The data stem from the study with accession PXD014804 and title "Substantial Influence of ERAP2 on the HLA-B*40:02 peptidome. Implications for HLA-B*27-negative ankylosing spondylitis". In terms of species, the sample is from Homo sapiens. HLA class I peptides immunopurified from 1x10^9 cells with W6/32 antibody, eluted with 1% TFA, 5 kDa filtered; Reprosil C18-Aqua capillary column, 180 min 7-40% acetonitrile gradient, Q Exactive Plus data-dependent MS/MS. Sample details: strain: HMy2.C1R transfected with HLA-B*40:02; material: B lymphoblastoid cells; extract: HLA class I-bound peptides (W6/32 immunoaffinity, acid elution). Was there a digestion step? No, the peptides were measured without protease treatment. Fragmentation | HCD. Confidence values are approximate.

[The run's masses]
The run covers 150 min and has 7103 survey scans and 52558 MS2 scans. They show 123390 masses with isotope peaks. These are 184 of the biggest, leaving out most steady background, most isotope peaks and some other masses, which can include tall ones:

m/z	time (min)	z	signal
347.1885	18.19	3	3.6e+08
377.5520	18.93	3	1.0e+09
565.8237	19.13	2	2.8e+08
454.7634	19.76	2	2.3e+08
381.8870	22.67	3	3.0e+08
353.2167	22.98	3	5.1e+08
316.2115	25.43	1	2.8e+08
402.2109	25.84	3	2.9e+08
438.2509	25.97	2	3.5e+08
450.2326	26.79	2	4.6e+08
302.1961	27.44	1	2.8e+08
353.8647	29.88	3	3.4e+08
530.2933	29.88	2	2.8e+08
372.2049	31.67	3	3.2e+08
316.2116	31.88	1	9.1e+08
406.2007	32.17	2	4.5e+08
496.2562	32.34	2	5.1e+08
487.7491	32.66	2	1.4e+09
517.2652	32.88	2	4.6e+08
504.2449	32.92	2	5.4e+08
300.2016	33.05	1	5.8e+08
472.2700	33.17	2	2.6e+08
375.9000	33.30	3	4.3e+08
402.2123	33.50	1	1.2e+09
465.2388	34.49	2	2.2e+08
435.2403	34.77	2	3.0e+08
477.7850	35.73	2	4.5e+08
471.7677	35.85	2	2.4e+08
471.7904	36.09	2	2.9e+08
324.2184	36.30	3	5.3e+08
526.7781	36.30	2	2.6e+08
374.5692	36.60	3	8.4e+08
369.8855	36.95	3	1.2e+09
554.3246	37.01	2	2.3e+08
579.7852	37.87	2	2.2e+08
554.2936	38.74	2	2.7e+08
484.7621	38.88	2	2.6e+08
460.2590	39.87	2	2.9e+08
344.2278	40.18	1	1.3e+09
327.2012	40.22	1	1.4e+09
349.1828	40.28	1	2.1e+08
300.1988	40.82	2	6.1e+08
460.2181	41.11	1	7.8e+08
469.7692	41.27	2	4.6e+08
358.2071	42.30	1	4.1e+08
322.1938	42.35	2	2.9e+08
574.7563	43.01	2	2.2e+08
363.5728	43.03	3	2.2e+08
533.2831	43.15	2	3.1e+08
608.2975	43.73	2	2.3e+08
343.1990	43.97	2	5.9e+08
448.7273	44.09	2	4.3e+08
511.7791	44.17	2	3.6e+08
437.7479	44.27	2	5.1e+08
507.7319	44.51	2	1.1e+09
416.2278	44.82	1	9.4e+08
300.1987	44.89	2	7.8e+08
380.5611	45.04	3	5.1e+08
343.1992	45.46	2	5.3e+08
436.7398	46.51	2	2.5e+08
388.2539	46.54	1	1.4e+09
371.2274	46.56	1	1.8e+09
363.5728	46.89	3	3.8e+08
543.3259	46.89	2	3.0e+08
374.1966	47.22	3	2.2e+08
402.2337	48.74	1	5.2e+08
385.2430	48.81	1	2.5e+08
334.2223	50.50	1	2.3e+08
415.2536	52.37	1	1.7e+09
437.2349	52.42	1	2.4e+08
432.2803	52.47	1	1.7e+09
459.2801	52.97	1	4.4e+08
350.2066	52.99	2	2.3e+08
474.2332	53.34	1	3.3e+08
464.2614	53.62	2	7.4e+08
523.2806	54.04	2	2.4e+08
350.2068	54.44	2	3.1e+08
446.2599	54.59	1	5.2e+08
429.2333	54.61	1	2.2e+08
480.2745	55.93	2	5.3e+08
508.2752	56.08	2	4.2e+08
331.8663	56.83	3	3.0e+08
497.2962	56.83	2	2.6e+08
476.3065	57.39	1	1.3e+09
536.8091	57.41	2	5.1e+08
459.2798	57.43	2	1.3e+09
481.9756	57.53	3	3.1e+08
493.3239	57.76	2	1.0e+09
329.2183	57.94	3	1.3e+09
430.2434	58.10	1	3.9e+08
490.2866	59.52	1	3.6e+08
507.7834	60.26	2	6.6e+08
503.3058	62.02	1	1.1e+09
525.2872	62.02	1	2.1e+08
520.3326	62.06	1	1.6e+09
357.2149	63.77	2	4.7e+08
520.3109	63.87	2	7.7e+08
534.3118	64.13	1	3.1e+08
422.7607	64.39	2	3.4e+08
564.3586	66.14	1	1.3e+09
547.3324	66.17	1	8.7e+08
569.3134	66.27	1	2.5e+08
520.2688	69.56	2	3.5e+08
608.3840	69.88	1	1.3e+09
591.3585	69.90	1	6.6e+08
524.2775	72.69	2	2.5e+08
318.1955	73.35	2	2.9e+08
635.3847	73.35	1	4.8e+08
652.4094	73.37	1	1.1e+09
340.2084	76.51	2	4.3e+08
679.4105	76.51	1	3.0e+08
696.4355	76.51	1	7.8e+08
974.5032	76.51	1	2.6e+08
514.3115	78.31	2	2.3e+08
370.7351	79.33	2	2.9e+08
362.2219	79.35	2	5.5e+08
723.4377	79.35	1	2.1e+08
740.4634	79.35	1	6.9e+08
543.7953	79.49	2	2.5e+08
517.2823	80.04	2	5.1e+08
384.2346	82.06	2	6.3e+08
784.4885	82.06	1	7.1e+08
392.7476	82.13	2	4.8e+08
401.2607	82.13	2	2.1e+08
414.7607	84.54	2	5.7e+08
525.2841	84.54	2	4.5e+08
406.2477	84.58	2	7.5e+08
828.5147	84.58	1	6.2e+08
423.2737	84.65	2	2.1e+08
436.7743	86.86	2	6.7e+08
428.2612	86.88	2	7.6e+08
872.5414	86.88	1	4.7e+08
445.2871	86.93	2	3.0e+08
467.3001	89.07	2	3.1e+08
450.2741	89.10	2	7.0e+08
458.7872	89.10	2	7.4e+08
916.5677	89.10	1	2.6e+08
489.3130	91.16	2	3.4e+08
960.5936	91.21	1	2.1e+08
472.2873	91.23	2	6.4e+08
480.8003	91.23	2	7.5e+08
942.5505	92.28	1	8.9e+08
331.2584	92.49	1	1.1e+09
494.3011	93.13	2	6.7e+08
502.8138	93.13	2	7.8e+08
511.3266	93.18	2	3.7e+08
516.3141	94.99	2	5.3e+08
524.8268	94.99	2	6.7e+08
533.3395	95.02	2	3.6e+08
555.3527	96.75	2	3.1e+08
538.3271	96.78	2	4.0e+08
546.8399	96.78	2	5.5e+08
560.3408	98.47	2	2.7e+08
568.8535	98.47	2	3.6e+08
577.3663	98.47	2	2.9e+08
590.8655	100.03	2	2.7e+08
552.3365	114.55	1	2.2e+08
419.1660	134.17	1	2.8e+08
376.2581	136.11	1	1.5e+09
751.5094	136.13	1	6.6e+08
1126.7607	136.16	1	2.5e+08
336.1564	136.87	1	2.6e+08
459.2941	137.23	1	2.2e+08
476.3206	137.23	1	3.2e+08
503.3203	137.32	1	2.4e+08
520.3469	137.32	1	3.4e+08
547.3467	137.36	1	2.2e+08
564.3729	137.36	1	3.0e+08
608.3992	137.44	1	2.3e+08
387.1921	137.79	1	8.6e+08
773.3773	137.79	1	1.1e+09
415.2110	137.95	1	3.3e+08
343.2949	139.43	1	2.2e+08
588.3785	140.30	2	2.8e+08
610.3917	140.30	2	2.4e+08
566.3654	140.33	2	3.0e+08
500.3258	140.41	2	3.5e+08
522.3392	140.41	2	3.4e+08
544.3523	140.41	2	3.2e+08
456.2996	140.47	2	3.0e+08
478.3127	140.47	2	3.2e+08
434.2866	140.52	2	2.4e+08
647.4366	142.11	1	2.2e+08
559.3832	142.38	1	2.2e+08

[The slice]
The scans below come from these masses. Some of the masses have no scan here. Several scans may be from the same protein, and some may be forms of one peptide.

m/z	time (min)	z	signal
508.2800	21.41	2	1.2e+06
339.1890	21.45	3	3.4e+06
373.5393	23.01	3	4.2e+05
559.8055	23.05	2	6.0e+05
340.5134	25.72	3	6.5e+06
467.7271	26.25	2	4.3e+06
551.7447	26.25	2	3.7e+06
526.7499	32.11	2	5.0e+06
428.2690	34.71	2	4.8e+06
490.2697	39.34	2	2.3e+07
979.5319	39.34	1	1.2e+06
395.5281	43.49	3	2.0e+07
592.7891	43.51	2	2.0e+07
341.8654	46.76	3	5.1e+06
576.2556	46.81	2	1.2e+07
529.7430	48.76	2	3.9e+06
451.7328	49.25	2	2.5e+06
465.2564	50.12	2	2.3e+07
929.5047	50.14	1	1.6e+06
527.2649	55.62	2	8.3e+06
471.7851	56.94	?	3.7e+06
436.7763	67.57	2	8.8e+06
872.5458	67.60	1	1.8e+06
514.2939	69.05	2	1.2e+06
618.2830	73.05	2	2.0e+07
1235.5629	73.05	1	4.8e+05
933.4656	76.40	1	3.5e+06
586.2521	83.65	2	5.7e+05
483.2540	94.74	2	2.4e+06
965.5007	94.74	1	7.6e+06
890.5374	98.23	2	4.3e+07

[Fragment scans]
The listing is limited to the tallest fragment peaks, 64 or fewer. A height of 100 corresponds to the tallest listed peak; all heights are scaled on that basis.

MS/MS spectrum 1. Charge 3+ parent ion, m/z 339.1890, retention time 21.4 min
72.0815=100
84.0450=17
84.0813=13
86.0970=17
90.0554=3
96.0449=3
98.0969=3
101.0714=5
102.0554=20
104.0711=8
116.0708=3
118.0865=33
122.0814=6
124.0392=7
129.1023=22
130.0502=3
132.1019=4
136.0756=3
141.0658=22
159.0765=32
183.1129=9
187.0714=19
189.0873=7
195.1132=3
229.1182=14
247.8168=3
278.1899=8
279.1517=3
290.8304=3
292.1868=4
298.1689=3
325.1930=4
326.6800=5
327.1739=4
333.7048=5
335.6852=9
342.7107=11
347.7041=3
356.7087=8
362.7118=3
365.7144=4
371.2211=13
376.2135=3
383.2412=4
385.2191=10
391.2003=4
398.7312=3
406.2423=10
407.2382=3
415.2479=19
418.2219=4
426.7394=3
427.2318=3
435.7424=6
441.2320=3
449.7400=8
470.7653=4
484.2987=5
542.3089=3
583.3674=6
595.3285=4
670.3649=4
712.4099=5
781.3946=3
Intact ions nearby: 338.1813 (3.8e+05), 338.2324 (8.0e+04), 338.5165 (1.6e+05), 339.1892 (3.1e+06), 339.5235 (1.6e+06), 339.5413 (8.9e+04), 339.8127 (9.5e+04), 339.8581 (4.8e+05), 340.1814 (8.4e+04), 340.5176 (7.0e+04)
Labelled peaks: 72.0815 (Imm-V) | 84.0450 (Imm-E-H2O) | 84.0813 (Imm-K-NH3) | 101.0714 (Imm-Q) | 102.0554 (Imm-E) | 118.0865 (y1) | 159.0765 (a2) | 187.0714 (b2) | 229.1182 (y2-H2O) | 326.6800 (b6-H2O^2+) | 327.1739 (b6-NH3^2+) | 335.6852 (b6^2+) | 376.2135 (b7-H2O^2+) | 385.2191 (b7^2+) | 406.2423 (y7-H2O^2+) | 415.2479 (y7^2+) | 441.2320 (b8-NH3^2+) | 449.7400 (b8^2+) | 470.7653 (y8-H2O^2+) | 484.2987 (internal ARKQ) | 542.3089 (b5) | 670.3649 (b6)
Putative peptide: GEARKQVEV - 99%
From: Proteasome activator complex subunit 2 (PSME2, Q9UL46)

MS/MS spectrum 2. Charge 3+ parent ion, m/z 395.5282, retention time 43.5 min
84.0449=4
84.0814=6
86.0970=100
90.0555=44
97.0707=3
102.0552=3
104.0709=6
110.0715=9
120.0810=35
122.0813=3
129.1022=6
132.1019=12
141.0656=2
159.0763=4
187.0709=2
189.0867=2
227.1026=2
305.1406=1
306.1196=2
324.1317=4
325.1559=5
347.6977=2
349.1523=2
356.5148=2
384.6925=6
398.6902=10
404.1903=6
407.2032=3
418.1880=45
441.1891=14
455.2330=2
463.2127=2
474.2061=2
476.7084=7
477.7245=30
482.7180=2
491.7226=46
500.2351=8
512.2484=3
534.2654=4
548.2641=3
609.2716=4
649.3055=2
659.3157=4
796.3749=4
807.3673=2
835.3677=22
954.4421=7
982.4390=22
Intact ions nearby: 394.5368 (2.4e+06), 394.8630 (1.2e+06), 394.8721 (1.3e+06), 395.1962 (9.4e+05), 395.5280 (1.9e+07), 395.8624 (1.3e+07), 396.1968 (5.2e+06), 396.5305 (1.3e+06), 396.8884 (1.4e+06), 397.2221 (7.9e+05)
Labelled peaks: 84.0449 (Imm-E-H2O) | 86.0970 (Imm-L/I) | 90.0555 (y1) | 102.0552 (Imm-E) | 110.0715 (Imm-H) | 120.0810 (Imm-F) | 159.0763 (a2) | 187.0709 (b2) | 227.1026 (internal PE) | 305.1406 (b5^2+) | 306.1196 (b3-H2O) | 324.1317 (b3) | 418.1880 (b7^2+) | 482.7180 (b8-H2O^2+) | 491.7226 (b8^2+) | 512.2484 (internal ERPE) | 548.2641 (b9^2+) | 609.2716 (b5) | 835.3677 (b7) | 954.4421 (a8) | 982.4390 (b8)
Putative peptide: GEHERPEFIA - 99%
From: Cytochrome c oxidase subunit 6A1, mitochondrial (COX6A1, P12074)

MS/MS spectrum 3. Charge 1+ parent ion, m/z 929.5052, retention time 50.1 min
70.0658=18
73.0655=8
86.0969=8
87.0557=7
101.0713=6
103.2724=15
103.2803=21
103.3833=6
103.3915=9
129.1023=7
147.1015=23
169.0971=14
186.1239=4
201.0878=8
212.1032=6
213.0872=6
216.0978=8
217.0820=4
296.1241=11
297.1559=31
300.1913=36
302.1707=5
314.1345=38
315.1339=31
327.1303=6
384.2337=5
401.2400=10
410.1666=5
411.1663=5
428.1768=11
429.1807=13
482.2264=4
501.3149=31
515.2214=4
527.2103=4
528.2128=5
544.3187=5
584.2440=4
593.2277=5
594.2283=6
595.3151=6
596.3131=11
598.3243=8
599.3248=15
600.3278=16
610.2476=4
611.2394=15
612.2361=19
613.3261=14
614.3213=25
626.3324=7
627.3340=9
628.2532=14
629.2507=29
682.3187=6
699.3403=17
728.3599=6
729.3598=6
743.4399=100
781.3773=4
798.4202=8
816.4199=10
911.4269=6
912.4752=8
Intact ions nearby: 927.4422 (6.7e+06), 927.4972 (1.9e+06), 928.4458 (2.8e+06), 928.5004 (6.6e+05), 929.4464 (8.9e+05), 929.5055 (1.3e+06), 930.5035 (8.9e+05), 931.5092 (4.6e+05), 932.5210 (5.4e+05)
Labelled peaks: 86.0969 (Imm-L/I) | 87.0557 (Imm-N) | 501.3149 (y4) | 613.3261 (y5-NH3) | 682.3187 (b6-NH3) | 699.3403 (b6) | 743.4399 (y6) | 781.3773 (b7-NH3) | 798.4202 (b7) | 912.4752 (parent-NH3)
Putative peptide: ADIENRVL - 95%
From: Tyrosine-protein phosphatase non-receptor type 6 (PTPN6, P29350)

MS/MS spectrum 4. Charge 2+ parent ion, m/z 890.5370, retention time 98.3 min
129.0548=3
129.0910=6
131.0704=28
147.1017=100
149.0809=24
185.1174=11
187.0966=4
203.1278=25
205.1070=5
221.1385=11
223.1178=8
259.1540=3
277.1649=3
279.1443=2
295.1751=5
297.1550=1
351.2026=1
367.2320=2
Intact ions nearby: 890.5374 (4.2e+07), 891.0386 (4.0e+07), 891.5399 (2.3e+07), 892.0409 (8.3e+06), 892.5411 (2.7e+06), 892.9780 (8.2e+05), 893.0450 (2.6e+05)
Labelled peaks: none made
Putative peptide: unidentified

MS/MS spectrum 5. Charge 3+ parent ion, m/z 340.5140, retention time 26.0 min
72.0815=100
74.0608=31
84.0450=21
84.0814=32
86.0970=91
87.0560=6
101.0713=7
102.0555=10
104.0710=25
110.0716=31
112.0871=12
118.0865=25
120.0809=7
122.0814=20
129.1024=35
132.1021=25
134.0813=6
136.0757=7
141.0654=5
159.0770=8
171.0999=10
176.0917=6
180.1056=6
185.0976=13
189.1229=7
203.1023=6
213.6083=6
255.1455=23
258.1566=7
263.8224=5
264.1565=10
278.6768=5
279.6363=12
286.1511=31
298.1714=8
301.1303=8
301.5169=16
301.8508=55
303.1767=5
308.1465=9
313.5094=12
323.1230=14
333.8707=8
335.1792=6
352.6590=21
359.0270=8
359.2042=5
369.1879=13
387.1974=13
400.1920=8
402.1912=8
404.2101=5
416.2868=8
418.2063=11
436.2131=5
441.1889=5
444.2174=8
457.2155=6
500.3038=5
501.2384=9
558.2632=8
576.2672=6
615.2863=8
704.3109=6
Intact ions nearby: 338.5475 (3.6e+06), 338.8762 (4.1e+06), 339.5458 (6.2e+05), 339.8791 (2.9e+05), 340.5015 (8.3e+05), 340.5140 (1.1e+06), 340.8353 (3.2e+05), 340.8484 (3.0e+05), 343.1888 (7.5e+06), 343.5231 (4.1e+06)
Labelled peaks: 72.0815 (Imm-V) | 84.0450 (Imm-E-H2O) | 84.0814 (Imm-K-NH3) | 86.0970 (Imm-L/I) | 87.0560 (Imm-N) | 102.0555 (Imm-E) | 112.0871 (Imm-R-NH3) | 132.1021 (y1) | 189.1229 (y2) | 258.1566 (a2) | 286.1511 (b2) | 400.1920 (b3) | 416.2868 (y4) | 436.2131 (b8-NH3^2+) | 457.2155 (b4)
Putative peptide: RENGM[Oxidation]KVGL - 95%
From: Ribulose-phosphate 3-epimerase (RPE, Q96AT9) (or a close relative)

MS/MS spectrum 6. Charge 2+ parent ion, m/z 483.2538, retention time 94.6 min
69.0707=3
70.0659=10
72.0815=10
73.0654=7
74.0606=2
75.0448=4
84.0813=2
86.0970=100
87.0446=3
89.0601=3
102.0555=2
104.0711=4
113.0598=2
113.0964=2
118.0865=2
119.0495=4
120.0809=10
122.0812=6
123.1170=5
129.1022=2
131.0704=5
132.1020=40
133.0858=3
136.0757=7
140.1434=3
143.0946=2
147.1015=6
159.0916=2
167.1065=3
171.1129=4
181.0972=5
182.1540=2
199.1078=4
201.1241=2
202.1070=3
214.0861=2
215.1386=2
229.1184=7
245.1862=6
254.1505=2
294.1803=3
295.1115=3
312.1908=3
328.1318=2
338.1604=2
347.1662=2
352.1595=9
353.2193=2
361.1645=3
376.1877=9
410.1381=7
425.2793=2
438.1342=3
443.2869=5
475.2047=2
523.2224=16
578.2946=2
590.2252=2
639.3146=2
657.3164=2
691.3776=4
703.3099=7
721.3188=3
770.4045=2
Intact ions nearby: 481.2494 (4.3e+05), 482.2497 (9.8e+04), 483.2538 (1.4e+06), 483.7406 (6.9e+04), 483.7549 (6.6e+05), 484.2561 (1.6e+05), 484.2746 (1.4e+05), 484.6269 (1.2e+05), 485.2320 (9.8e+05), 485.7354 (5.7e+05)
Labelled peaks: 70.0659 (Imm-P) | 74.0606 (Imm-T) | 86.0970 (Imm-L/I) | 120.0809 (Imm-F) | 132.1020 (y1) | 171.1129 (internal PT-CO) | 181.0972 (internal PT-H2O) | 199.1078 (internal PT) | 201.1241 (a2) | 215.1386 (internal TI) | 229.1184 (b2) | 245.1862 (y2) | 294.1803 (internal PTI-H2O) | 295.1115 (internal FM[Oxidation]) | 312.1908 (internal PTI) | 376.1877 (b3) | 410.1381 (internal DFM[Oxidation]) | 425.2793 (y4-H2O) | 443.2869 (y4) | 523.2224 (b4) | 703.3099 (b6-H2O) | 721.3188 (b6) | 770.4045 (b7-CH4SO)
Putative peptide: IDFM[Oxidation]PTIL - 98%
From: DNA replication licensing factor MCM5 (MCM5, P33992)

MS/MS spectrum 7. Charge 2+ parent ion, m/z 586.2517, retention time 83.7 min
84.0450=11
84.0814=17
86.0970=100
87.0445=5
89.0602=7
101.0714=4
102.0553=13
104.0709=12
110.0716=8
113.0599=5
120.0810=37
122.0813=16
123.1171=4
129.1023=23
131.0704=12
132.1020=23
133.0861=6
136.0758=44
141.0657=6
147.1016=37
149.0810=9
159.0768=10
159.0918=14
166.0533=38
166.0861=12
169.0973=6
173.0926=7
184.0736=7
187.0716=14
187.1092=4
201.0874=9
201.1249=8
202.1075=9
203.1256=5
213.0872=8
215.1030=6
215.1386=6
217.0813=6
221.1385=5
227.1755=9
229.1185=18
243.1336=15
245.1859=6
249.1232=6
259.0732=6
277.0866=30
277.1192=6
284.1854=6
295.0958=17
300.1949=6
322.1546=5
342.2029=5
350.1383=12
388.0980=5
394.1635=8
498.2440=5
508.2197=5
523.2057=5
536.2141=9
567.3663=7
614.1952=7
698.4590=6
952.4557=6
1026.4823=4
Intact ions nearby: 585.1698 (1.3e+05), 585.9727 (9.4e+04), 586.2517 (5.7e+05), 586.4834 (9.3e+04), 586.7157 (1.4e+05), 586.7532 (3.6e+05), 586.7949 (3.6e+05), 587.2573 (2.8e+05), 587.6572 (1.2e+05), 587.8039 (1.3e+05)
Labelled peaks: 84.0450 (Imm-E-H2O) | 86.0970 (Imm-L/I) | 102.0553 (Imm-E) | 136.0758 (Imm-Y) | 159.0768 (a2) | 159.0918 (Imm-W) | 166.0533 (y1) | 187.0716 (b2) | 277.0866 (y2-H2O) | 295.0958 (y2) | 342.2029 (internal IEV) | 350.1383 (b3) | 394.1635 (y3) | 508.2197 (a4) | 523.2057 (y4) | 536.2141 (b4)
Putative peptide: GEYWIEVEM[Oxidation] - 99%
From: DNA replication licensing factor MCM5 (MCM5, P33992)

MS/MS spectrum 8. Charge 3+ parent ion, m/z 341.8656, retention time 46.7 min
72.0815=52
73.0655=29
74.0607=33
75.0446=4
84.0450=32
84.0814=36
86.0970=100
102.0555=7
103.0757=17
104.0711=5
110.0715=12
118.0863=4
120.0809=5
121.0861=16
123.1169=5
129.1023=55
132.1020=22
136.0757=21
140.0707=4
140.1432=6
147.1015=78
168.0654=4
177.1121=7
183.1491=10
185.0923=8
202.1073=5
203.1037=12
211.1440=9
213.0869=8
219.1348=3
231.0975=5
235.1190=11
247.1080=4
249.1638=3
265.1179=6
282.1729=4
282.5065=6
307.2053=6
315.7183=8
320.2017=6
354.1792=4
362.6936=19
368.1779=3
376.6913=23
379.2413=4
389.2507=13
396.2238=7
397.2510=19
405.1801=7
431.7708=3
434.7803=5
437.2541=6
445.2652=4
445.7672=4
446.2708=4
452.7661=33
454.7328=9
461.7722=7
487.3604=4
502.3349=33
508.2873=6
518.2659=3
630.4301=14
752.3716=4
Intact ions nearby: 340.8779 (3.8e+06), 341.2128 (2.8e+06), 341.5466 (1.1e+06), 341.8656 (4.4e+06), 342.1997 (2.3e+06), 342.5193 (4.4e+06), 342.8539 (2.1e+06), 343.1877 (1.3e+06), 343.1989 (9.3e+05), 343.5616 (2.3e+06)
Labelled peaks: 74.0607 (a1) | 84.0450 (Imm-E-H2O) | 84.0814 (Imm-K-NH3) | 86.0970 (Imm-L/I) | 102.0555 (Imm-E) | 132.1020 (y1) | 136.0757 (Imm-Y) | 203.1037 (a2) | 213.0869 (b2-H2O) | 231.0975 (b2) | 307.2053 (y5-NH3^2+) | 315.7183 (y5^2+) | 389.2507 (y3) | 396.2238 (b6^2+) | 397.2510 (y6^2+) | 452.7661 (y7-H2O^2+) | 461.7722 (y7^2+) | 502.3349 (y4) | 630.4301 (y5)
Putative peptide: TEYKLRTL - 99%
From: Tyrosine-protein phosphatase non-receptor type 6 (PTPN6, P29350)
Likely interfering peptide: KEM[Oxidation]LPHVGV [z=3] - 118.0863 (y1) | 405.1801 (b3) | 508.2873 (y5) | 518.2659 (b4) | 752.3716 (b6)

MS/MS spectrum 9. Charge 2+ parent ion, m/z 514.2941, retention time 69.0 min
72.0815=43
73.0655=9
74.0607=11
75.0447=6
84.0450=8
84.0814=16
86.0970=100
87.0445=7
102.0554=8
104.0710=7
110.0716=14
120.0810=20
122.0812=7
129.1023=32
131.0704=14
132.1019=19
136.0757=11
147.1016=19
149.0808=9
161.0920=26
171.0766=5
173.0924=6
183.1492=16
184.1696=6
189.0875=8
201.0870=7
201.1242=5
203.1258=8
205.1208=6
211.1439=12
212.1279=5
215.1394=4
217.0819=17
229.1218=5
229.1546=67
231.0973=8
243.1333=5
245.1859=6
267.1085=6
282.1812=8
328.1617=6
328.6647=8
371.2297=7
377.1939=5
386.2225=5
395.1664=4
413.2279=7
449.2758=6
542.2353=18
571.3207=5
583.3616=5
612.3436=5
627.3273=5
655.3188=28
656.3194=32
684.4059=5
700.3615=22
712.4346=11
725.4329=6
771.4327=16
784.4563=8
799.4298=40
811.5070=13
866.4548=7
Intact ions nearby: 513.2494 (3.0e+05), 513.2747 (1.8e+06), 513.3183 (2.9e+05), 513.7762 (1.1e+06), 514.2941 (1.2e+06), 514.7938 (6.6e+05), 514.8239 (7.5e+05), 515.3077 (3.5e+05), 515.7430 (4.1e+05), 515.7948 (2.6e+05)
Labelled peaks: 72.0815 (Imm-V) | 74.0607 (a1) | 86.0970 (Imm-L/I) | 132.1019 (y1) | 189.0875 (a2) | 211.1439 (y2-H2O) | 217.0819 (b2) | 229.1546 (y2) | 700.3615 (b6) | 712.4346 (y6) | 771.4327 (a7) | 799.4298 (b7) | 811.5070 (y7)
Putative peptide: TDVIRDVPL - 99%
From: F-box/LRR-repeat protein 18 (FBXL18, Q96ME1)

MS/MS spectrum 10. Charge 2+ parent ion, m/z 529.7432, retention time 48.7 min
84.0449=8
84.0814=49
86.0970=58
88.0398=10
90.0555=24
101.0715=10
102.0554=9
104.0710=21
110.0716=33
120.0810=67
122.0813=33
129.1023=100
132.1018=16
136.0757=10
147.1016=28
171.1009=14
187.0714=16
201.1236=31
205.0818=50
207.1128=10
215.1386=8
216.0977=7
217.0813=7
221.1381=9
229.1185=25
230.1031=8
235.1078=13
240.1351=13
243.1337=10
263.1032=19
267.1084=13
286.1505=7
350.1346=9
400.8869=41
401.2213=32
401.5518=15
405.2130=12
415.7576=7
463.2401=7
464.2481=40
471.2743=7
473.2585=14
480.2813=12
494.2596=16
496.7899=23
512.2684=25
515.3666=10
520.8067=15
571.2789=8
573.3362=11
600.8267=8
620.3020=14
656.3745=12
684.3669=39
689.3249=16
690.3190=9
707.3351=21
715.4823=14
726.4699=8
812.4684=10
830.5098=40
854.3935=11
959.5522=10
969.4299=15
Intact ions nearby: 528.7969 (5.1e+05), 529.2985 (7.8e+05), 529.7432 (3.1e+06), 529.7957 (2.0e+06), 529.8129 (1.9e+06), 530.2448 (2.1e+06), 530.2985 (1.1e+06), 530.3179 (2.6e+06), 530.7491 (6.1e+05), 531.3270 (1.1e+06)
Labelled peaks: 84.0449 (Imm-E-H2O) | 84.0814 (Imm-K-NH3) | 88.0398 (Imm-D) | 90.0555 (y1) | 101.0715 (Imm-Q) | 102.0554 (Imm-E) | 120.0810 (Imm-F) | 187.0714 (y2-H2O) | 205.0818 (y2) | 240.1351 (b2-H2O) | 350.1346 (internal SFD) | 405.2130 (b3) | 620.3020 (b5) | 689.3249 (b6-H2O) | 707.3351 (b6) | 969.4299 (b8)
Putative peptide: KEFSQSFDA - 99%
From: Ubiquitin carboxyl-terminal hydrolase isozyme L5 (UCHL5, Q9Y5K5)

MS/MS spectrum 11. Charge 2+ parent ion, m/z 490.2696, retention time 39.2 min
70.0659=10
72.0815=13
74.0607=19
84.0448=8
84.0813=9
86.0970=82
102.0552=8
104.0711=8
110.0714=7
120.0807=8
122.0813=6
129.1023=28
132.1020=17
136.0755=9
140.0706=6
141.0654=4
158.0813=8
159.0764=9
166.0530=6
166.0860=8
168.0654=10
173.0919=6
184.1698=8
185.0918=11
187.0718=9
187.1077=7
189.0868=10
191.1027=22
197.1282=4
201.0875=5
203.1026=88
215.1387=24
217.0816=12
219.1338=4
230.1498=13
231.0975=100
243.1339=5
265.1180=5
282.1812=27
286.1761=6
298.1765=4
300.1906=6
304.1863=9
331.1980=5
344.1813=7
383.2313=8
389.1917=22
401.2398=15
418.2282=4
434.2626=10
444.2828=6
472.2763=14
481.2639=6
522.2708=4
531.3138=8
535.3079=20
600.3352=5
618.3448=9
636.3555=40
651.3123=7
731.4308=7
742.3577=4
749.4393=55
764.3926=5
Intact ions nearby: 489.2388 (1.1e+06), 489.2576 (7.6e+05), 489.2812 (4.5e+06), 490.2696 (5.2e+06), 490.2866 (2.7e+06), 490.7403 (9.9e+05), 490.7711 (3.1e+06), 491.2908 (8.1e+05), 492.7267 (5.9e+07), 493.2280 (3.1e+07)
Labelled peaks: 74.0607 (a1) | 84.0448 (Imm-E-H2O) | 84.0813 (Imm-K-NH3) | 86.0970 (Imm-L/I) | 102.0552 (Imm-E) | 132.1020 (y1) | 197.1282 (internal LT-H2O) | 203.1026 (a2) | 215.1387 (internal LT) | 219.1338 (y2) | 230.1498 (internal TK) | 231.0975 (b2) | 243.1339 (internal EL) | 331.1980 (internal TTK) | 344.1813 (b3) | 418.2282 (internal TTKS) | 434.2626 (y4) | 444.2828 (internal LTTK) | 481.2639 (parent-H2O^2+) | 535.3079 (y5) | 618.3448 (y6-H2O) | 636.3555 (y6) | 731.4308 (y7-H2O) | 749.4393 (y7)
Putative peptide: TELTTKSSL - 99%
From: E3 ubiquitin-protein ligase makorin-1 (MKRN1, Q9UHC7) (or a close relative)

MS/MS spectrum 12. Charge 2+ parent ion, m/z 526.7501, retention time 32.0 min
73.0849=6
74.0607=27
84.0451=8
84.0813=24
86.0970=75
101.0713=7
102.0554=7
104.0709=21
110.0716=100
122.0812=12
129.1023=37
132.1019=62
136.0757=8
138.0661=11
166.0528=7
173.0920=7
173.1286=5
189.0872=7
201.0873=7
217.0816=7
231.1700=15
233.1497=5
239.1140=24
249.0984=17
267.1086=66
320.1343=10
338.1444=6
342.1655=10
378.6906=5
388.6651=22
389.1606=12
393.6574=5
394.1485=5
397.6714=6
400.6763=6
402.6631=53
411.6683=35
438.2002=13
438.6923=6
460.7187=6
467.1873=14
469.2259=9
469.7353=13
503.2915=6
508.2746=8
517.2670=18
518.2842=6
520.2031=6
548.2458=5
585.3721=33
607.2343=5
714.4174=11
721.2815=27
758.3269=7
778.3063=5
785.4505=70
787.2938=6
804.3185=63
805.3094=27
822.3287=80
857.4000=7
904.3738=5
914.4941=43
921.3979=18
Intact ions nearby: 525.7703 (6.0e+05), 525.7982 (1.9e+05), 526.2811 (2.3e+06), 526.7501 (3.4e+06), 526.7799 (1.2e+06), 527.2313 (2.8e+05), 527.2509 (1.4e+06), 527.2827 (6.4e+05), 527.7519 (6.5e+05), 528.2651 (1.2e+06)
Labelled peaks: 74.0607 (Imm-T) | 84.0451 (Imm-E-H2O) | 84.0813 (Imm-K-NH3) | 86.0970 (Imm-L/I) | 102.0554 (Imm-E) | 132.1019 (y1) | 231.1700 (y2) | 402.6631 (b7-H2O^2+) | 411.6683 (b7^2+) | 520.2031 (b4) | 607.2343 (b5) | 721.2815 (b6) | 758.3269 (b7-CH4SO) | 804.3185 (b7-H2O) | 805.3094 (b7-NH3) | 822.3287 (b7) | 857.4000 (b8-CH4SO) | 904.3738 (b8-NH3) | 921.3979 (b8)
Putative peptide: KEM[Oxidation]DSNTVI - 99%
From: Fanconi anemia group C protein (FANCC, Q00597)
Likely interfering peptide: HEAEPVRTL [z=2] - 233.1497 (y2) | 267.1086 (b2) | 338.1444 (b3) | 467.1873 (b4) | 585.3721 (y5) | 714.4174 (y6) | 785.4505 (y7) | 914.4941 (y8)

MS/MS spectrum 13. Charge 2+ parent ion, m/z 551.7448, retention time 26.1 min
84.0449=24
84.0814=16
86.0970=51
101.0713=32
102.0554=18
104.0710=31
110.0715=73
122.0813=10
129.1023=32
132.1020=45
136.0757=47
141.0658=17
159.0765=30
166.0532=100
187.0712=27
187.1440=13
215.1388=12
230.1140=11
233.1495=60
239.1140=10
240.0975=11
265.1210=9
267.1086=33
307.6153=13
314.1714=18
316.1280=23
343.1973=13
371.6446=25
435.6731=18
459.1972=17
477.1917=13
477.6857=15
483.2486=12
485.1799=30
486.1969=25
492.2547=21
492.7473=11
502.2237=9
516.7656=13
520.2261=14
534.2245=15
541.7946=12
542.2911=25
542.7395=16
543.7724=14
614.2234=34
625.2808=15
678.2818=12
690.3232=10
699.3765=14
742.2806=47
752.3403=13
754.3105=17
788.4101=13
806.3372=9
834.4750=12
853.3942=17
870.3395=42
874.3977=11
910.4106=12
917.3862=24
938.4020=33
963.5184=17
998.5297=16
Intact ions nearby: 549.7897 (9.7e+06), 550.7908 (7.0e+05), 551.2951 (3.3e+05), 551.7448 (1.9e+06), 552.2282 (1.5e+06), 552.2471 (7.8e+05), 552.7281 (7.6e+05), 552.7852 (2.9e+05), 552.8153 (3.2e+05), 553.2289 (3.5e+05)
Labelled peaks: 84.0449 (Imm-E-H2O) | 86.0970 (Imm-L/I) | 101.0713 (Imm-Q) | 102.0554 (Imm-E) | 110.0715 (Imm-H) | 132.1020 (y1) | 215.1388 (y2-H2O) | 233.1495 (y2) | 239.1140 (a2) | 267.1086 (b2) | 307.6153 (b5^2+) | 343.1973 (y3-H2O) | 371.6446 (b6^2+) | 435.6731 (b7^2+) | 477.1917 (b8-H2O^2+) | 477.6857 (b8-NH3^2+) | 485.1799 (b4) | 486.1969 (b8^2+) | 542.7395 (parent-H2O^2+) | 614.2234 (b5) | 678.2818 (b6-CH4SO) | 742.2806 (b6) | 806.3372 (b7-CH4SO) | 870.3395 (b7)
Putative peptide: HEAM[Oxidation]EQQTI - 99%
From: DNA replication licensing factor MCM5 (MCM5, P33992) (or a close relative)

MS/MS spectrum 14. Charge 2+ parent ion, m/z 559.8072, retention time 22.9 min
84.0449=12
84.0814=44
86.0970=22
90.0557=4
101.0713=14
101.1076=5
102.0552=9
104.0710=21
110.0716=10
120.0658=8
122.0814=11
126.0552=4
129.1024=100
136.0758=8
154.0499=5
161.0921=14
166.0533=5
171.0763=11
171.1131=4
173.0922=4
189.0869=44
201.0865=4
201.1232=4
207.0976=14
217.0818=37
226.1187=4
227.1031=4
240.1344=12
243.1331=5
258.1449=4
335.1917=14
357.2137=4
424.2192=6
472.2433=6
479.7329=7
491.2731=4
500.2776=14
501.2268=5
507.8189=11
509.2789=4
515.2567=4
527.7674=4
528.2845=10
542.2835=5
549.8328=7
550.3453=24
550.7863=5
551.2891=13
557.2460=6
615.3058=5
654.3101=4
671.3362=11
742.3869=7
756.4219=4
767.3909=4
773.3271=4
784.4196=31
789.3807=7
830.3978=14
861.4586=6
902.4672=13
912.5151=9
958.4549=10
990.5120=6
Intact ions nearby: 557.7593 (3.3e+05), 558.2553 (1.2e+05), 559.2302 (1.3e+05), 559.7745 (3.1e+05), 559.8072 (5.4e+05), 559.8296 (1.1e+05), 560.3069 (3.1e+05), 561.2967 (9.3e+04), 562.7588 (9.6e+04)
Labelled peaks: 84.0449 (Imm-E-H2O) | 84.0814 (Imm-K-NH3) | 86.0970 (Imm-L/I) | 101.0713 (Imm-Q) | 101.1076 (a1) | 102.0552 (y1-H2O) | 120.0658 (y1) | 189.0869 (y2-H2O) | 207.0976 (y2) | 240.1344 (b2-H2O) | 258.1449 (b2) | 335.1917 (y3) | 357.2137 (b3) | 472.2433 (b4) | 491.2731 (b9-H2O^2+) | 500.2776 (b9^2+) | 551.2891 (parent-NH3^2+) | 654.3101 (b6-NH3) | 671.3362 (b6) | 756.4219 (a7) | 767.3909 (b7-NH3) | 784.4196 (b7) | 912.5151 (b8) | 990.5120 (y9)
Putative peptide: KEVDQAIKST - 99%
From: Thioredoxin-like protein 4B (TXNL4B, Q9NX01)

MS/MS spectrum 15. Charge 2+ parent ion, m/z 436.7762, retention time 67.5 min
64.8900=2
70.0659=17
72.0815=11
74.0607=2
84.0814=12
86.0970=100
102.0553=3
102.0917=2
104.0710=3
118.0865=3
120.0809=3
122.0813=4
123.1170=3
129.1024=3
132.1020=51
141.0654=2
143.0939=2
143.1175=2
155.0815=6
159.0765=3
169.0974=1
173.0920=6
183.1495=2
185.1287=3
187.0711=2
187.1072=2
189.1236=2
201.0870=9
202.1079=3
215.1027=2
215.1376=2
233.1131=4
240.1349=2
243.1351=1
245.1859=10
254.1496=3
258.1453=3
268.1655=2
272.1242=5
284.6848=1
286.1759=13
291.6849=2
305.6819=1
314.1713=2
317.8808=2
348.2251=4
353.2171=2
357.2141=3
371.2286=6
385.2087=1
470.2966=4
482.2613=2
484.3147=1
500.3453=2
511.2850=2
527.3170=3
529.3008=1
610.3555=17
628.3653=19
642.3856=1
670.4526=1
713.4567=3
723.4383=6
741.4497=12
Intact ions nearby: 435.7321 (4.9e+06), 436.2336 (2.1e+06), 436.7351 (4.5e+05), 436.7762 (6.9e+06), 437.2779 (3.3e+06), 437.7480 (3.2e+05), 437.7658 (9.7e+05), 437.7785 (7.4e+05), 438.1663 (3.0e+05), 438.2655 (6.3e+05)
Labelled peaks: 72.0815 (Imm-V) | 74.0607 (Imm-T) | 84.0814 (Imm-K-NH3) | 86.0970 (Imm-L/I) | 102.0553 (Imm-E) | 132.1020 (y1) | 141.0654 (internal GT-H2O) | 159.0765 (internal GT) | 215.1376 (internal TL) | 240.1349 (b2-H2O) | 243.1351 (internal EI) | 245.1859 (y2) | 258.1453 (b2) | 305.6819 (b6-H2O^2+) | 353.2171 (b3-H2O) | 371.2286 (b3) | 470.2966 (b4) | 484.3147 (y5-H2O) | 527.3170 (b5) | 610.3555 (b6-H2O) | 628.3653 (b6) | 713.4567 (a7) | 723.4383 (b7-H2O) | 741.4497 (b7)
Putative peptide: KEIVGTLL - 95%
From: U6 snRNA-associated Sm-like protein LSm5 (LSM5, Q9Y4Y9)

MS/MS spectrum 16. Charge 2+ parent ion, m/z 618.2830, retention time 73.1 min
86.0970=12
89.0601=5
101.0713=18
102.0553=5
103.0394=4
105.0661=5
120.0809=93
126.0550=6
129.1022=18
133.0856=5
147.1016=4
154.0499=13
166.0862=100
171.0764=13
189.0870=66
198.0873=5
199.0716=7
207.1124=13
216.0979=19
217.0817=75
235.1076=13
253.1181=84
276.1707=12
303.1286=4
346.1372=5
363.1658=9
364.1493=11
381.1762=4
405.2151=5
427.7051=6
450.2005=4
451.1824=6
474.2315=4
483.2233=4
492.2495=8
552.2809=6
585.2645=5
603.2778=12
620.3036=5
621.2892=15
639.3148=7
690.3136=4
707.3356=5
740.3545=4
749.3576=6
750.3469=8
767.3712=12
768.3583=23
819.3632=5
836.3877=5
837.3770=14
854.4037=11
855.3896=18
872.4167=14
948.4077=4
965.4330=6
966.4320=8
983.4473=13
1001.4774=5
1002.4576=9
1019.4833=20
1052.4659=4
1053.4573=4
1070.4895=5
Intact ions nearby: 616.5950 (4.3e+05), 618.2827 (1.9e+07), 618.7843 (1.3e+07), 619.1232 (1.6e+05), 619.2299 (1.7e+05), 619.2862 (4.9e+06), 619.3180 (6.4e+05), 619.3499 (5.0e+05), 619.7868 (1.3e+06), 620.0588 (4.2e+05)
Labelled peaks: 101.0713 (Imm-Q) | 102.0553 (Imm-E) | 120.0809 (Imm-F) | 166.0862 (y1) | 189.0870 (a2) | 198.0873 (internal SQ-H2O) | 199.0716 (b2-H2O) | 216.0979 (internal SQ) | 217.0817 (b2) | 235.1076 (y2-H2O) | 253.1181 (y2) | 276.1707 (internal FK) | 303.1286 (internal SQS) | 346.1372 (b3-H2O) | 363.1658 (y3-H2O) | 364.1493 (b3) | 381.1762 (y3) | 405.2151 (internal EFK) | 427.7051 (y7-H2O^2+) | 450.2005 (y4-H2O) | 451.1824 (y4-NH3) | 474.2315 (b4-H2O) | 483.2233 (b8-H2O^2+) | 492.2495 (b4) | 552.2809 (internal FKEF) | 603.2778 (b5-H2O) | 621.2892 (b5) | 750.3469 (b6-H2O) | 768.3583 (b6) | 837.3770 (b7-H2O) | 854.4037 (y7-H2O) | 855.3896 (b7) | 872.4167 (y7) | 965.4330 (b8-H2O) | 966.4320 (b8-NH3) | 983.4473 (b8) | 1001.4774 (y8-H2O) | 1002.4576 (y8-NH3) | 1019.4833 (y8) | 1052.4659 (b9-H2O) | 1053.4573 (b9-NH3) | 1070.4895 (b9)
Putative peptide: SEFKEFSQSF - 99%
From: Ubiquitin carboxyl-terminal hydrolase isozyme L5 (UCHL5, Q9Y5K5)

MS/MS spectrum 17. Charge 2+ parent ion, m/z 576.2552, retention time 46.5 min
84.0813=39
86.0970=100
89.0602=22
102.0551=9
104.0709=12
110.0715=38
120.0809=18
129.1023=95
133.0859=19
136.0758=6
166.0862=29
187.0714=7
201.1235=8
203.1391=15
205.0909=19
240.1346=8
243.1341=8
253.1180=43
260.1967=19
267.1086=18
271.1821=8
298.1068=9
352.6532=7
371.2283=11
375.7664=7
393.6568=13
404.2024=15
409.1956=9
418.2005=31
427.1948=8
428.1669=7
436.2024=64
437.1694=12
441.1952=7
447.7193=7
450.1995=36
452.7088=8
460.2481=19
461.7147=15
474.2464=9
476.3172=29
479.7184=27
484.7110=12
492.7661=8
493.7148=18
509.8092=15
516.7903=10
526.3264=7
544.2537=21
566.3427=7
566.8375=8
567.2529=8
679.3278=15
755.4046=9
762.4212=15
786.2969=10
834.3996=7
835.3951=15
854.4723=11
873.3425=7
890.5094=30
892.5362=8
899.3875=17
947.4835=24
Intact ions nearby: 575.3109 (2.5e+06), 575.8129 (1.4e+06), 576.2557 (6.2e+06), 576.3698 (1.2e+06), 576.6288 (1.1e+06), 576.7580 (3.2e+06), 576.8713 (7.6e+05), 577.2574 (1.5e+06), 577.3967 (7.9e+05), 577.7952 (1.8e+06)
Labelled peaks: 84.0813 (Imm-K-NH3) | 86.0970 (Imm-L/I) | 102.0551 (Imm-E) | 110.0715 (Imm-H) | 120.0809 (Imm-F) | 166.0862 (y1) | 253.1180 (y2) | 267.1086 (b2) | 393.6568 (b6^2+) | 441.1952 (b7-H2O^2+) | 450.1995 (b7^2+) | 484.7110 (b8-H2O^2+) | 493.7148 (b8^2+) | 544.2537 (parent-CH4SO^2+) | 567.2529 (parent-H2O^2+) | 835.3951 (b7-CH4SO) | 899.3875 (b7)
Putative peptide: HEKDM[Oxidation]ELSF - 99%
From: E3 ubiquitin-protein ligase makorin-1 (MKRN1, Q9UHC7) (or a close relative)

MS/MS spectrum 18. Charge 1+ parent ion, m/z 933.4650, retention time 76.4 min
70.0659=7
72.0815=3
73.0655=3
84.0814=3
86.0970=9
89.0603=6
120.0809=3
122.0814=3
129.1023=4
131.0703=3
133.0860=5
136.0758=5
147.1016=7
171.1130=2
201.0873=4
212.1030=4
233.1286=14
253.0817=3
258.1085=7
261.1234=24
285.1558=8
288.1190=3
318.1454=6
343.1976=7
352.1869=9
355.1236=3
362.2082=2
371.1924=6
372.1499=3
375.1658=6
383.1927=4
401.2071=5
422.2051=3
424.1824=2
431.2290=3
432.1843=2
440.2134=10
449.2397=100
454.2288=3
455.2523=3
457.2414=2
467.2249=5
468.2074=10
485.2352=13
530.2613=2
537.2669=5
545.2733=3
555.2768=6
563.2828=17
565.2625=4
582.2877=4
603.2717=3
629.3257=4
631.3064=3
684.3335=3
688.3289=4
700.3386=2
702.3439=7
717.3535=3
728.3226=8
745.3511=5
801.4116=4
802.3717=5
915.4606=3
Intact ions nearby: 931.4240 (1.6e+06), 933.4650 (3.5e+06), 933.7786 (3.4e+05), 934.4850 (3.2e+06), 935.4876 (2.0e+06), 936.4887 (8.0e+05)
Labelled peaks: 70.0659 (Imm-P) | 86.0970 (Imm-L/I) | 136.0758 (Imm-Y) | 171.1130 (y2-H2O) | 201.0873 (b2) | 212.1030 (internal NP) | 233.1286 (internal PY-CO) | 258.1085 (b3) | 261.1234 (internal PY) | 285.1558 (internal GLN) | 318.1454 (internal PYG) | 343.1976 (a4) | 352.1869 (y3) | 371.1924 (b4) | 375.1658 (internal NPY) | 431.2290 (y4-H2O) | 432.1843 (internal NPYG) | 449.2397 (y4) | 457.2414 (a5) | 467.2249 (b5-H2O) | 468.2074 (b5-NH3) | 485.2352 (b5) | 563.2828 (y5) | 565.2625 (b6-NH3) | 582.2877 (b6) | 717.3535 (a7) | 728.3226 (b7-NH3) | 745.3511 (b7) | 802.3717 (b8) | 915.4606 (parent-H2O)
Putative peptide: AEGLNPYGL - 99%
From: Fermitin family homolog 3 (FERMT3, Q86UX7)

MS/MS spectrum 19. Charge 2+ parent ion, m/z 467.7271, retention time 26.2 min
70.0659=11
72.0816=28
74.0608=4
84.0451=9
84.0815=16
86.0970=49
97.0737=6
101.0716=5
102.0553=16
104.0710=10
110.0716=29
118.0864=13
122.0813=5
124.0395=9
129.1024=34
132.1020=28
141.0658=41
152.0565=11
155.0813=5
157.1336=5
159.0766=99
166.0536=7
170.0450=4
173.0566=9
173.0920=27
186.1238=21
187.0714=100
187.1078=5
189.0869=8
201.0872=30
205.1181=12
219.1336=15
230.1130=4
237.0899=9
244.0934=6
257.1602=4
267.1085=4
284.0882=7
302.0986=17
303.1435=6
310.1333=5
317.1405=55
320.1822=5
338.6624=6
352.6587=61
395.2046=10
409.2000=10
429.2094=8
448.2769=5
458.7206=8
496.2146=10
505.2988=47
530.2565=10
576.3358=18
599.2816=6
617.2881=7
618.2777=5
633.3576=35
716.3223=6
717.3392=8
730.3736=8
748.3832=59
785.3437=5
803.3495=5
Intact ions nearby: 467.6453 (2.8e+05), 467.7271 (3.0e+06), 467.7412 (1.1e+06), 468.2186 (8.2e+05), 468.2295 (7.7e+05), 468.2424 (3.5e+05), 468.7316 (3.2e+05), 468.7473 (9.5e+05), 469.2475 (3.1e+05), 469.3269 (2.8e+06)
Labelled peaks: 74.0608 (Imm-T) | 84.0451 (Imm-E-H2O) | 84.0815 (Imm-K-NH3) | 86.0970 (Imm-L/I) | 102.0553 (Imm-E) | 132.1020 (y1) | 159.0766 (a2) | 173.0566 (internal DG) | 186.1238 (internal GK) | 187.0714 (b2) | 189.0869 (internal TS) | 219.1336 (y2) | 244.0934 (internal DGA) | 257.1602 (internal AGK) | 284.0882 (b3-H2O) | 302.0986 (b3) | 320.1822 (y3) | 448.2769 (y4) | 458.7206 (parent-H2O^2+) | 505.2988 (y5) | 576.3358 (y6) | 633.3576 (y7) | 716.3223 (b8) | 730.3736 (y8-H2O) | 748.3832 (y8) | 785.3437 (b9-H2O) | 803.3495 (b9)
Putative peptide: GEDGAGKTSL - 99%
From: Cytoplasmic dynein 1 light intermediate chain 1 (DYNC1LI1, Q9Y6G9)

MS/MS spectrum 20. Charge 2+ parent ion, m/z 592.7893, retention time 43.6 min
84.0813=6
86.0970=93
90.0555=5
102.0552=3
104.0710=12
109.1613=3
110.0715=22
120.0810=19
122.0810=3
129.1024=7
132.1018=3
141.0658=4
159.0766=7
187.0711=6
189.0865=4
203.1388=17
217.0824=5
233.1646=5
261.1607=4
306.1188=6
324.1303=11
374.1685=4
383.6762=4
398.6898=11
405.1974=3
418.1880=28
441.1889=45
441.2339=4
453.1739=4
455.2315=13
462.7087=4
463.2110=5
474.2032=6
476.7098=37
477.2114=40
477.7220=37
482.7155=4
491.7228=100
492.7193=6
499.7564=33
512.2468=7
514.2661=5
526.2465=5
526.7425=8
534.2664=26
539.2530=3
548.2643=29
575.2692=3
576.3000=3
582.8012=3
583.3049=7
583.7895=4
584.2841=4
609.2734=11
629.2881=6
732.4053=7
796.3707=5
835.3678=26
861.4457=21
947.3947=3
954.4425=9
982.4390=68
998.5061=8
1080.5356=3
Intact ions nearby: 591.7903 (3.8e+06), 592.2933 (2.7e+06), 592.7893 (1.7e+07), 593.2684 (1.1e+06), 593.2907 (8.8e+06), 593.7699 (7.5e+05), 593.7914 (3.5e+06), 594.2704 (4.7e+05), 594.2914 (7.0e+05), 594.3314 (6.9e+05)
Same neutral mass as scan 2, in a different charge state and at about the same time. The peaks in common include scan 2's b3, b5, b7, b7^2+, b8, b8^2+, b9^2+ and y1.
Labelled peaks: 86.0970 (Imm-L/I) | 90.0555 (y1) | 102.0552 (Imm-E) | 110.0715 (Imm-H) | 120.0810 (Imm-F) | 159.0766 (a2) | 187.0711 (b2) | 203.1388 (y2) | 233.1646 (internal FI-CO) | 261.1607 (internal FI) | 306.1188 (b3-H2O) | 324.1303 (b3) | 374.1685 (internal PEF) | 418.1880 (b7^2+) | 453.1739 (b4) | 482.7155 (b8-H2O^2+) | 491.7228 (b8^2+) | 499.7564 (y8^2+) | 512.2468 (internal ERPE) | 548.2643 (b9^2+) | 576.3000 (y5) | 609.2734 (b5) | 732.4053 (y6) | 835.3678 (b7) | 861.4457 (y7) | 954.4425 (a8) | 982.4390 (b8) | 998.5061 (y8)
Putative peptide: GEHERPEFIA - 99%
From: Cytochrome c oxidase subunit 6A1, mitochondrial (COX6A1, P12074)

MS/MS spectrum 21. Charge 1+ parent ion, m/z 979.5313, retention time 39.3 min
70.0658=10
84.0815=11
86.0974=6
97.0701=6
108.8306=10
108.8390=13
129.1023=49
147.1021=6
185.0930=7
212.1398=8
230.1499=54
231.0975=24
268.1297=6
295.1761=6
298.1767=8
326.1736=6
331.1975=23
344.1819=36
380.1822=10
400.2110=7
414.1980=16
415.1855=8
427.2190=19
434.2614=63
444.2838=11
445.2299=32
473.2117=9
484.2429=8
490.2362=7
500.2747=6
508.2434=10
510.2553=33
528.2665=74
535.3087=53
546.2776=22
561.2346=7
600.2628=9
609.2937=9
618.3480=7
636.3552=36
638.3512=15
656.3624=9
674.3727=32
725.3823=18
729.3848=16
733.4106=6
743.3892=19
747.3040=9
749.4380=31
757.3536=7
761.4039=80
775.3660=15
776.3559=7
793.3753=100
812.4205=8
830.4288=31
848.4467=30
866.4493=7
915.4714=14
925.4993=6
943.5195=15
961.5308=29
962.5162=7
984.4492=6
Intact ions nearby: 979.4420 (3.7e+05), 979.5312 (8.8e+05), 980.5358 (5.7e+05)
Same neutral mass as scan 11, at another charge and at about the same time. Recurring here: that scan's b2, b3, y4, y5, y6 and y7.
Labelled peaks: 84.0815 (Imm-K-NH3) | 86.0974 (Imm-L/I) | 212.1398 (internal TK-H2O) | 230.1499 (internal TK) | 231.0975 (b2) | 331.1975 (internal TTK) | 344.1819 (b3) | 427.2190 (b4-H2O) | 434.2614 (y4) | 444.2838 (internal LTTK) | 445.2299 (b4) | 528.2665 (b5-H2O) | 535.3087 (y5) | 546.2776 (b5) | 618.3480 (y6-H2O) | 636.3552 (y6) | 656.3624 (b6-H2O) | 674.3727 (b6) | 733.4106 (a7) | 743.3892 (b7-H2O) | 749.4380 (y7) | 761.4039 (b7) | 830.4288 (b8-H2O)
Putative peptide: TELTTKSSL - 99%
From: E3 ubiquitin-protein ligase makorin-1 (MKRN1, Q9UHC7) (or a close relative)
Likely interfering peptide: GEPSTQM[Oxidation]TL [z=1] - 380.1822 (y3) | 508.2434 (y4) | 600.2628 (b6) | 609.2937 (y5) | 793.3753 (y7)

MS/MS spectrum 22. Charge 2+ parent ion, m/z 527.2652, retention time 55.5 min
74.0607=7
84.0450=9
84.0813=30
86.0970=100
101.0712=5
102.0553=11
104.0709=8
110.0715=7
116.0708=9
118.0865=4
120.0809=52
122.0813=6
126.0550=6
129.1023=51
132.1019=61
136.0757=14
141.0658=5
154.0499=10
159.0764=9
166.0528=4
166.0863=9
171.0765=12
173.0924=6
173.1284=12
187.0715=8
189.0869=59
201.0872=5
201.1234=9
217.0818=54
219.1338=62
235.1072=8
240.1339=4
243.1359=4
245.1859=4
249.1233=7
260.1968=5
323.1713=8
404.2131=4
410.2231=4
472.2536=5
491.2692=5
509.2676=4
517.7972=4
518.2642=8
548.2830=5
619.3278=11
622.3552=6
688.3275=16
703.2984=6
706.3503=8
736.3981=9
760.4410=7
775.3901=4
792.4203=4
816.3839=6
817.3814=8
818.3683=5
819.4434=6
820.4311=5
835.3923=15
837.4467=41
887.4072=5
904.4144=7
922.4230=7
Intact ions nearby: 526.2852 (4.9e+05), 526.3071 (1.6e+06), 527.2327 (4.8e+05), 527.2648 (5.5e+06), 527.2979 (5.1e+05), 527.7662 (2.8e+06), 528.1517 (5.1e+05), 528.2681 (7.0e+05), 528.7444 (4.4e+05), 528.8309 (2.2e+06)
Labelled peaks: 74.0607 (Imm-T) | 84.0450 (Imm-E-H2O) | 84.0813 (Imm-K-NH3) | 86.0970 (Imm-L/I) | 102.0553 (Imm-E) | 120.0809 (Imm-F) | 132.1019 (y1) | 189.0869 (a2) | 201.1234 (y2-H2O) | 217.0818 (b2) | 219.1338 (y2) | 235.1072 (internal FS) | 410.2231 (y8-H2O^2+) | 518.2642 (parent-H2O^2+) | 622.3552 (y6) | 688.3275 (b7) | 736.3981 (y7) | 817.3814 (b8-H2O) | 818.3683 (b8-NH3) | 819.4434 (y8-H2O) | 835.3923 (b8) | 837.4467 (y8) | 904.4144 (b9-H2O) | 922.4230 (b9)
Putative peptide: SETNKGAFSL - 99%
From: Tyrosine-protein kinase Blk (BLK, P51451)

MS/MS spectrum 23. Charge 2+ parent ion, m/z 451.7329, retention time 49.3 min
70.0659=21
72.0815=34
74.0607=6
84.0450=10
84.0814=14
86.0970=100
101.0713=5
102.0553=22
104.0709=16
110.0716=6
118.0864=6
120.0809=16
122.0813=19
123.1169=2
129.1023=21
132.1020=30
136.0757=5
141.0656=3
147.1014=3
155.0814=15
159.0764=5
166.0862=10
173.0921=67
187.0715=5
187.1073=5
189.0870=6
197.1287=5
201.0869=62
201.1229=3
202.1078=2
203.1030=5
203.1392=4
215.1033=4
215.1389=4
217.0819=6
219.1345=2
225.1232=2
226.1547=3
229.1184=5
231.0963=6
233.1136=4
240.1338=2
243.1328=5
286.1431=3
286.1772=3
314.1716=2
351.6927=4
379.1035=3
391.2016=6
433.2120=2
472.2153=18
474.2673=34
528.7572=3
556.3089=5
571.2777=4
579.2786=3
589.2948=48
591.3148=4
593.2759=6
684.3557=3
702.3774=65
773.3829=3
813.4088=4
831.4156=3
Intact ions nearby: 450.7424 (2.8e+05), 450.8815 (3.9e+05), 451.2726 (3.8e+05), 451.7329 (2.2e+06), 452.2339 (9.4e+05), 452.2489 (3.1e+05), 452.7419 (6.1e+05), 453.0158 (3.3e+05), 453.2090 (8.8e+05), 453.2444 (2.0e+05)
Labelled peaks: 84.0450 (Imm-E-H2O) | 86.0970 (Imm-L/I) | 102.0553 (Imm-E) | 132.1020 (y1) | 173.0921 (a2) | 201.0869 (b2) | 201.1229 (internal LD-CO) | 229.1184 (internal LD) | 243.1328 (y2-H2O) | 286.1431 (y5-H2O^2+) | 286.1772 (a3) | 314.1716 (b3) | 351.6927 (y6^2+) | 474.2673 (y4) | 571.2777 (y5-H2O) | 589.2948 (y5) | 702.3774 (y6) | 813.4088 (y7-H2O) | 831.4156 (y7)
Putative peptide: AELDGREL - 99%
From: Serine/arginine-rich splicing factor 8 (SRSF8, Q9BRL6)

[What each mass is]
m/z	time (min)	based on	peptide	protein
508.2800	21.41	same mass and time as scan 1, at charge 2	GEARKQVEV	PSME2
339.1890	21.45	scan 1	GEARKQVEV	PSME2
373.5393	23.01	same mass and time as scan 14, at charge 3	KEVDQAIKST	TXNL4B
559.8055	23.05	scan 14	KEVDQAIKST	TXNL4B
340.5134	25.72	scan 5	RENGM[Oxidation]KVGL	RPE (or a close relative)
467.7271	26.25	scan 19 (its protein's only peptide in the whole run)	GEDGAGKTSL	DYNC1LI1 (rests on one peptide)
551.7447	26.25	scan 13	HEAM[Oxidation]EQQTI	MCM5 (or a close relative)
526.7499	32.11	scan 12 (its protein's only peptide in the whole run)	KEM[Oxidation]DSNTVI	FANCC (rests on one peptide)
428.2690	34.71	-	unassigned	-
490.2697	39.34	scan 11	TELTTKSSL	MKRN1 (or a close relative)
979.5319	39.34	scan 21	TELTTKSSL	MKRN1 (or a close relative)
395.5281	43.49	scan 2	GEHERPEFIA	COX6A1
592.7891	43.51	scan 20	GEHERPEFIA	COX6A1
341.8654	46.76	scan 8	TEYKLRTL	PTPN6
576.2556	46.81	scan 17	HEKDM[Oxidation]ELSF	MKRN1 (or a close relative)
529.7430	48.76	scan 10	KEFSQSFDA	UCHL5
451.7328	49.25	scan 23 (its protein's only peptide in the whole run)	AELDGREL	SRSF8 (rests on one peptide)
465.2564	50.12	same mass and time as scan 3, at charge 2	ADIENRVL	PTPN6
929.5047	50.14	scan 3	ADIENRVL	PTPN6
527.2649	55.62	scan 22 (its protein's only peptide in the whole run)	SETNKGAFSL	BLK (rests on one peptide)
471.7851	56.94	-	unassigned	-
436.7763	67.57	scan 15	KEIVGTLL	LSM5
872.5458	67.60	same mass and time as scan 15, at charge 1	KEIVGTLL	LSM5
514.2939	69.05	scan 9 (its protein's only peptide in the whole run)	TDVIRDVPL	FBXL18 (rests on one peptide)
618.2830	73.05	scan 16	SEFKEFSQSF	UCHL5
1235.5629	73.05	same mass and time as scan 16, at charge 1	SEFKEFSQSF	UCHL5
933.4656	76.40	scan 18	AEGLNPYGL	FERMT3
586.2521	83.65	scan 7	GEYWIEVEM[Oxidation]	MCM5
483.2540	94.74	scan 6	IDFM[Oxidation]PTIL	MCM5
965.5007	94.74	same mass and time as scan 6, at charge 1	IDFM[Oxidation]PTIL	MCM5
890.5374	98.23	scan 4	unassigned	-

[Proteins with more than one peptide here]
- Scans 3 and 8: 2 peptides of Tyrosine-protein phosphatase non-receptor type 6 (PTPN6, P29350). These scans cover residues 221-228 and 388-395 of its 595 residues.
- Scans 6, 7 and 13: 3 peptides of DNA replication licensing factor MCM5 (MCM5, P33992). These scans cover residues 66-74, 459-467 and 504-511 of its 734 residues. 1 of the peptides could also come from a close relative.
- Scans 10 and 16: 2 peptides of Ubiquitin carboxyl-terminal hydrolase isozyme L5 (UCHL5, Q9Y5K5). These scans cover residues 112-123 of its 329 residues.
- Scans 11, 17 and 21: 2 peptides of E3 ubiquitin-protein ligase makorin-1 (MKRN1, Q9UHC7). These scans cover residues 120-128 and 263-271 of its 482 residues. Each could also come from a close relative.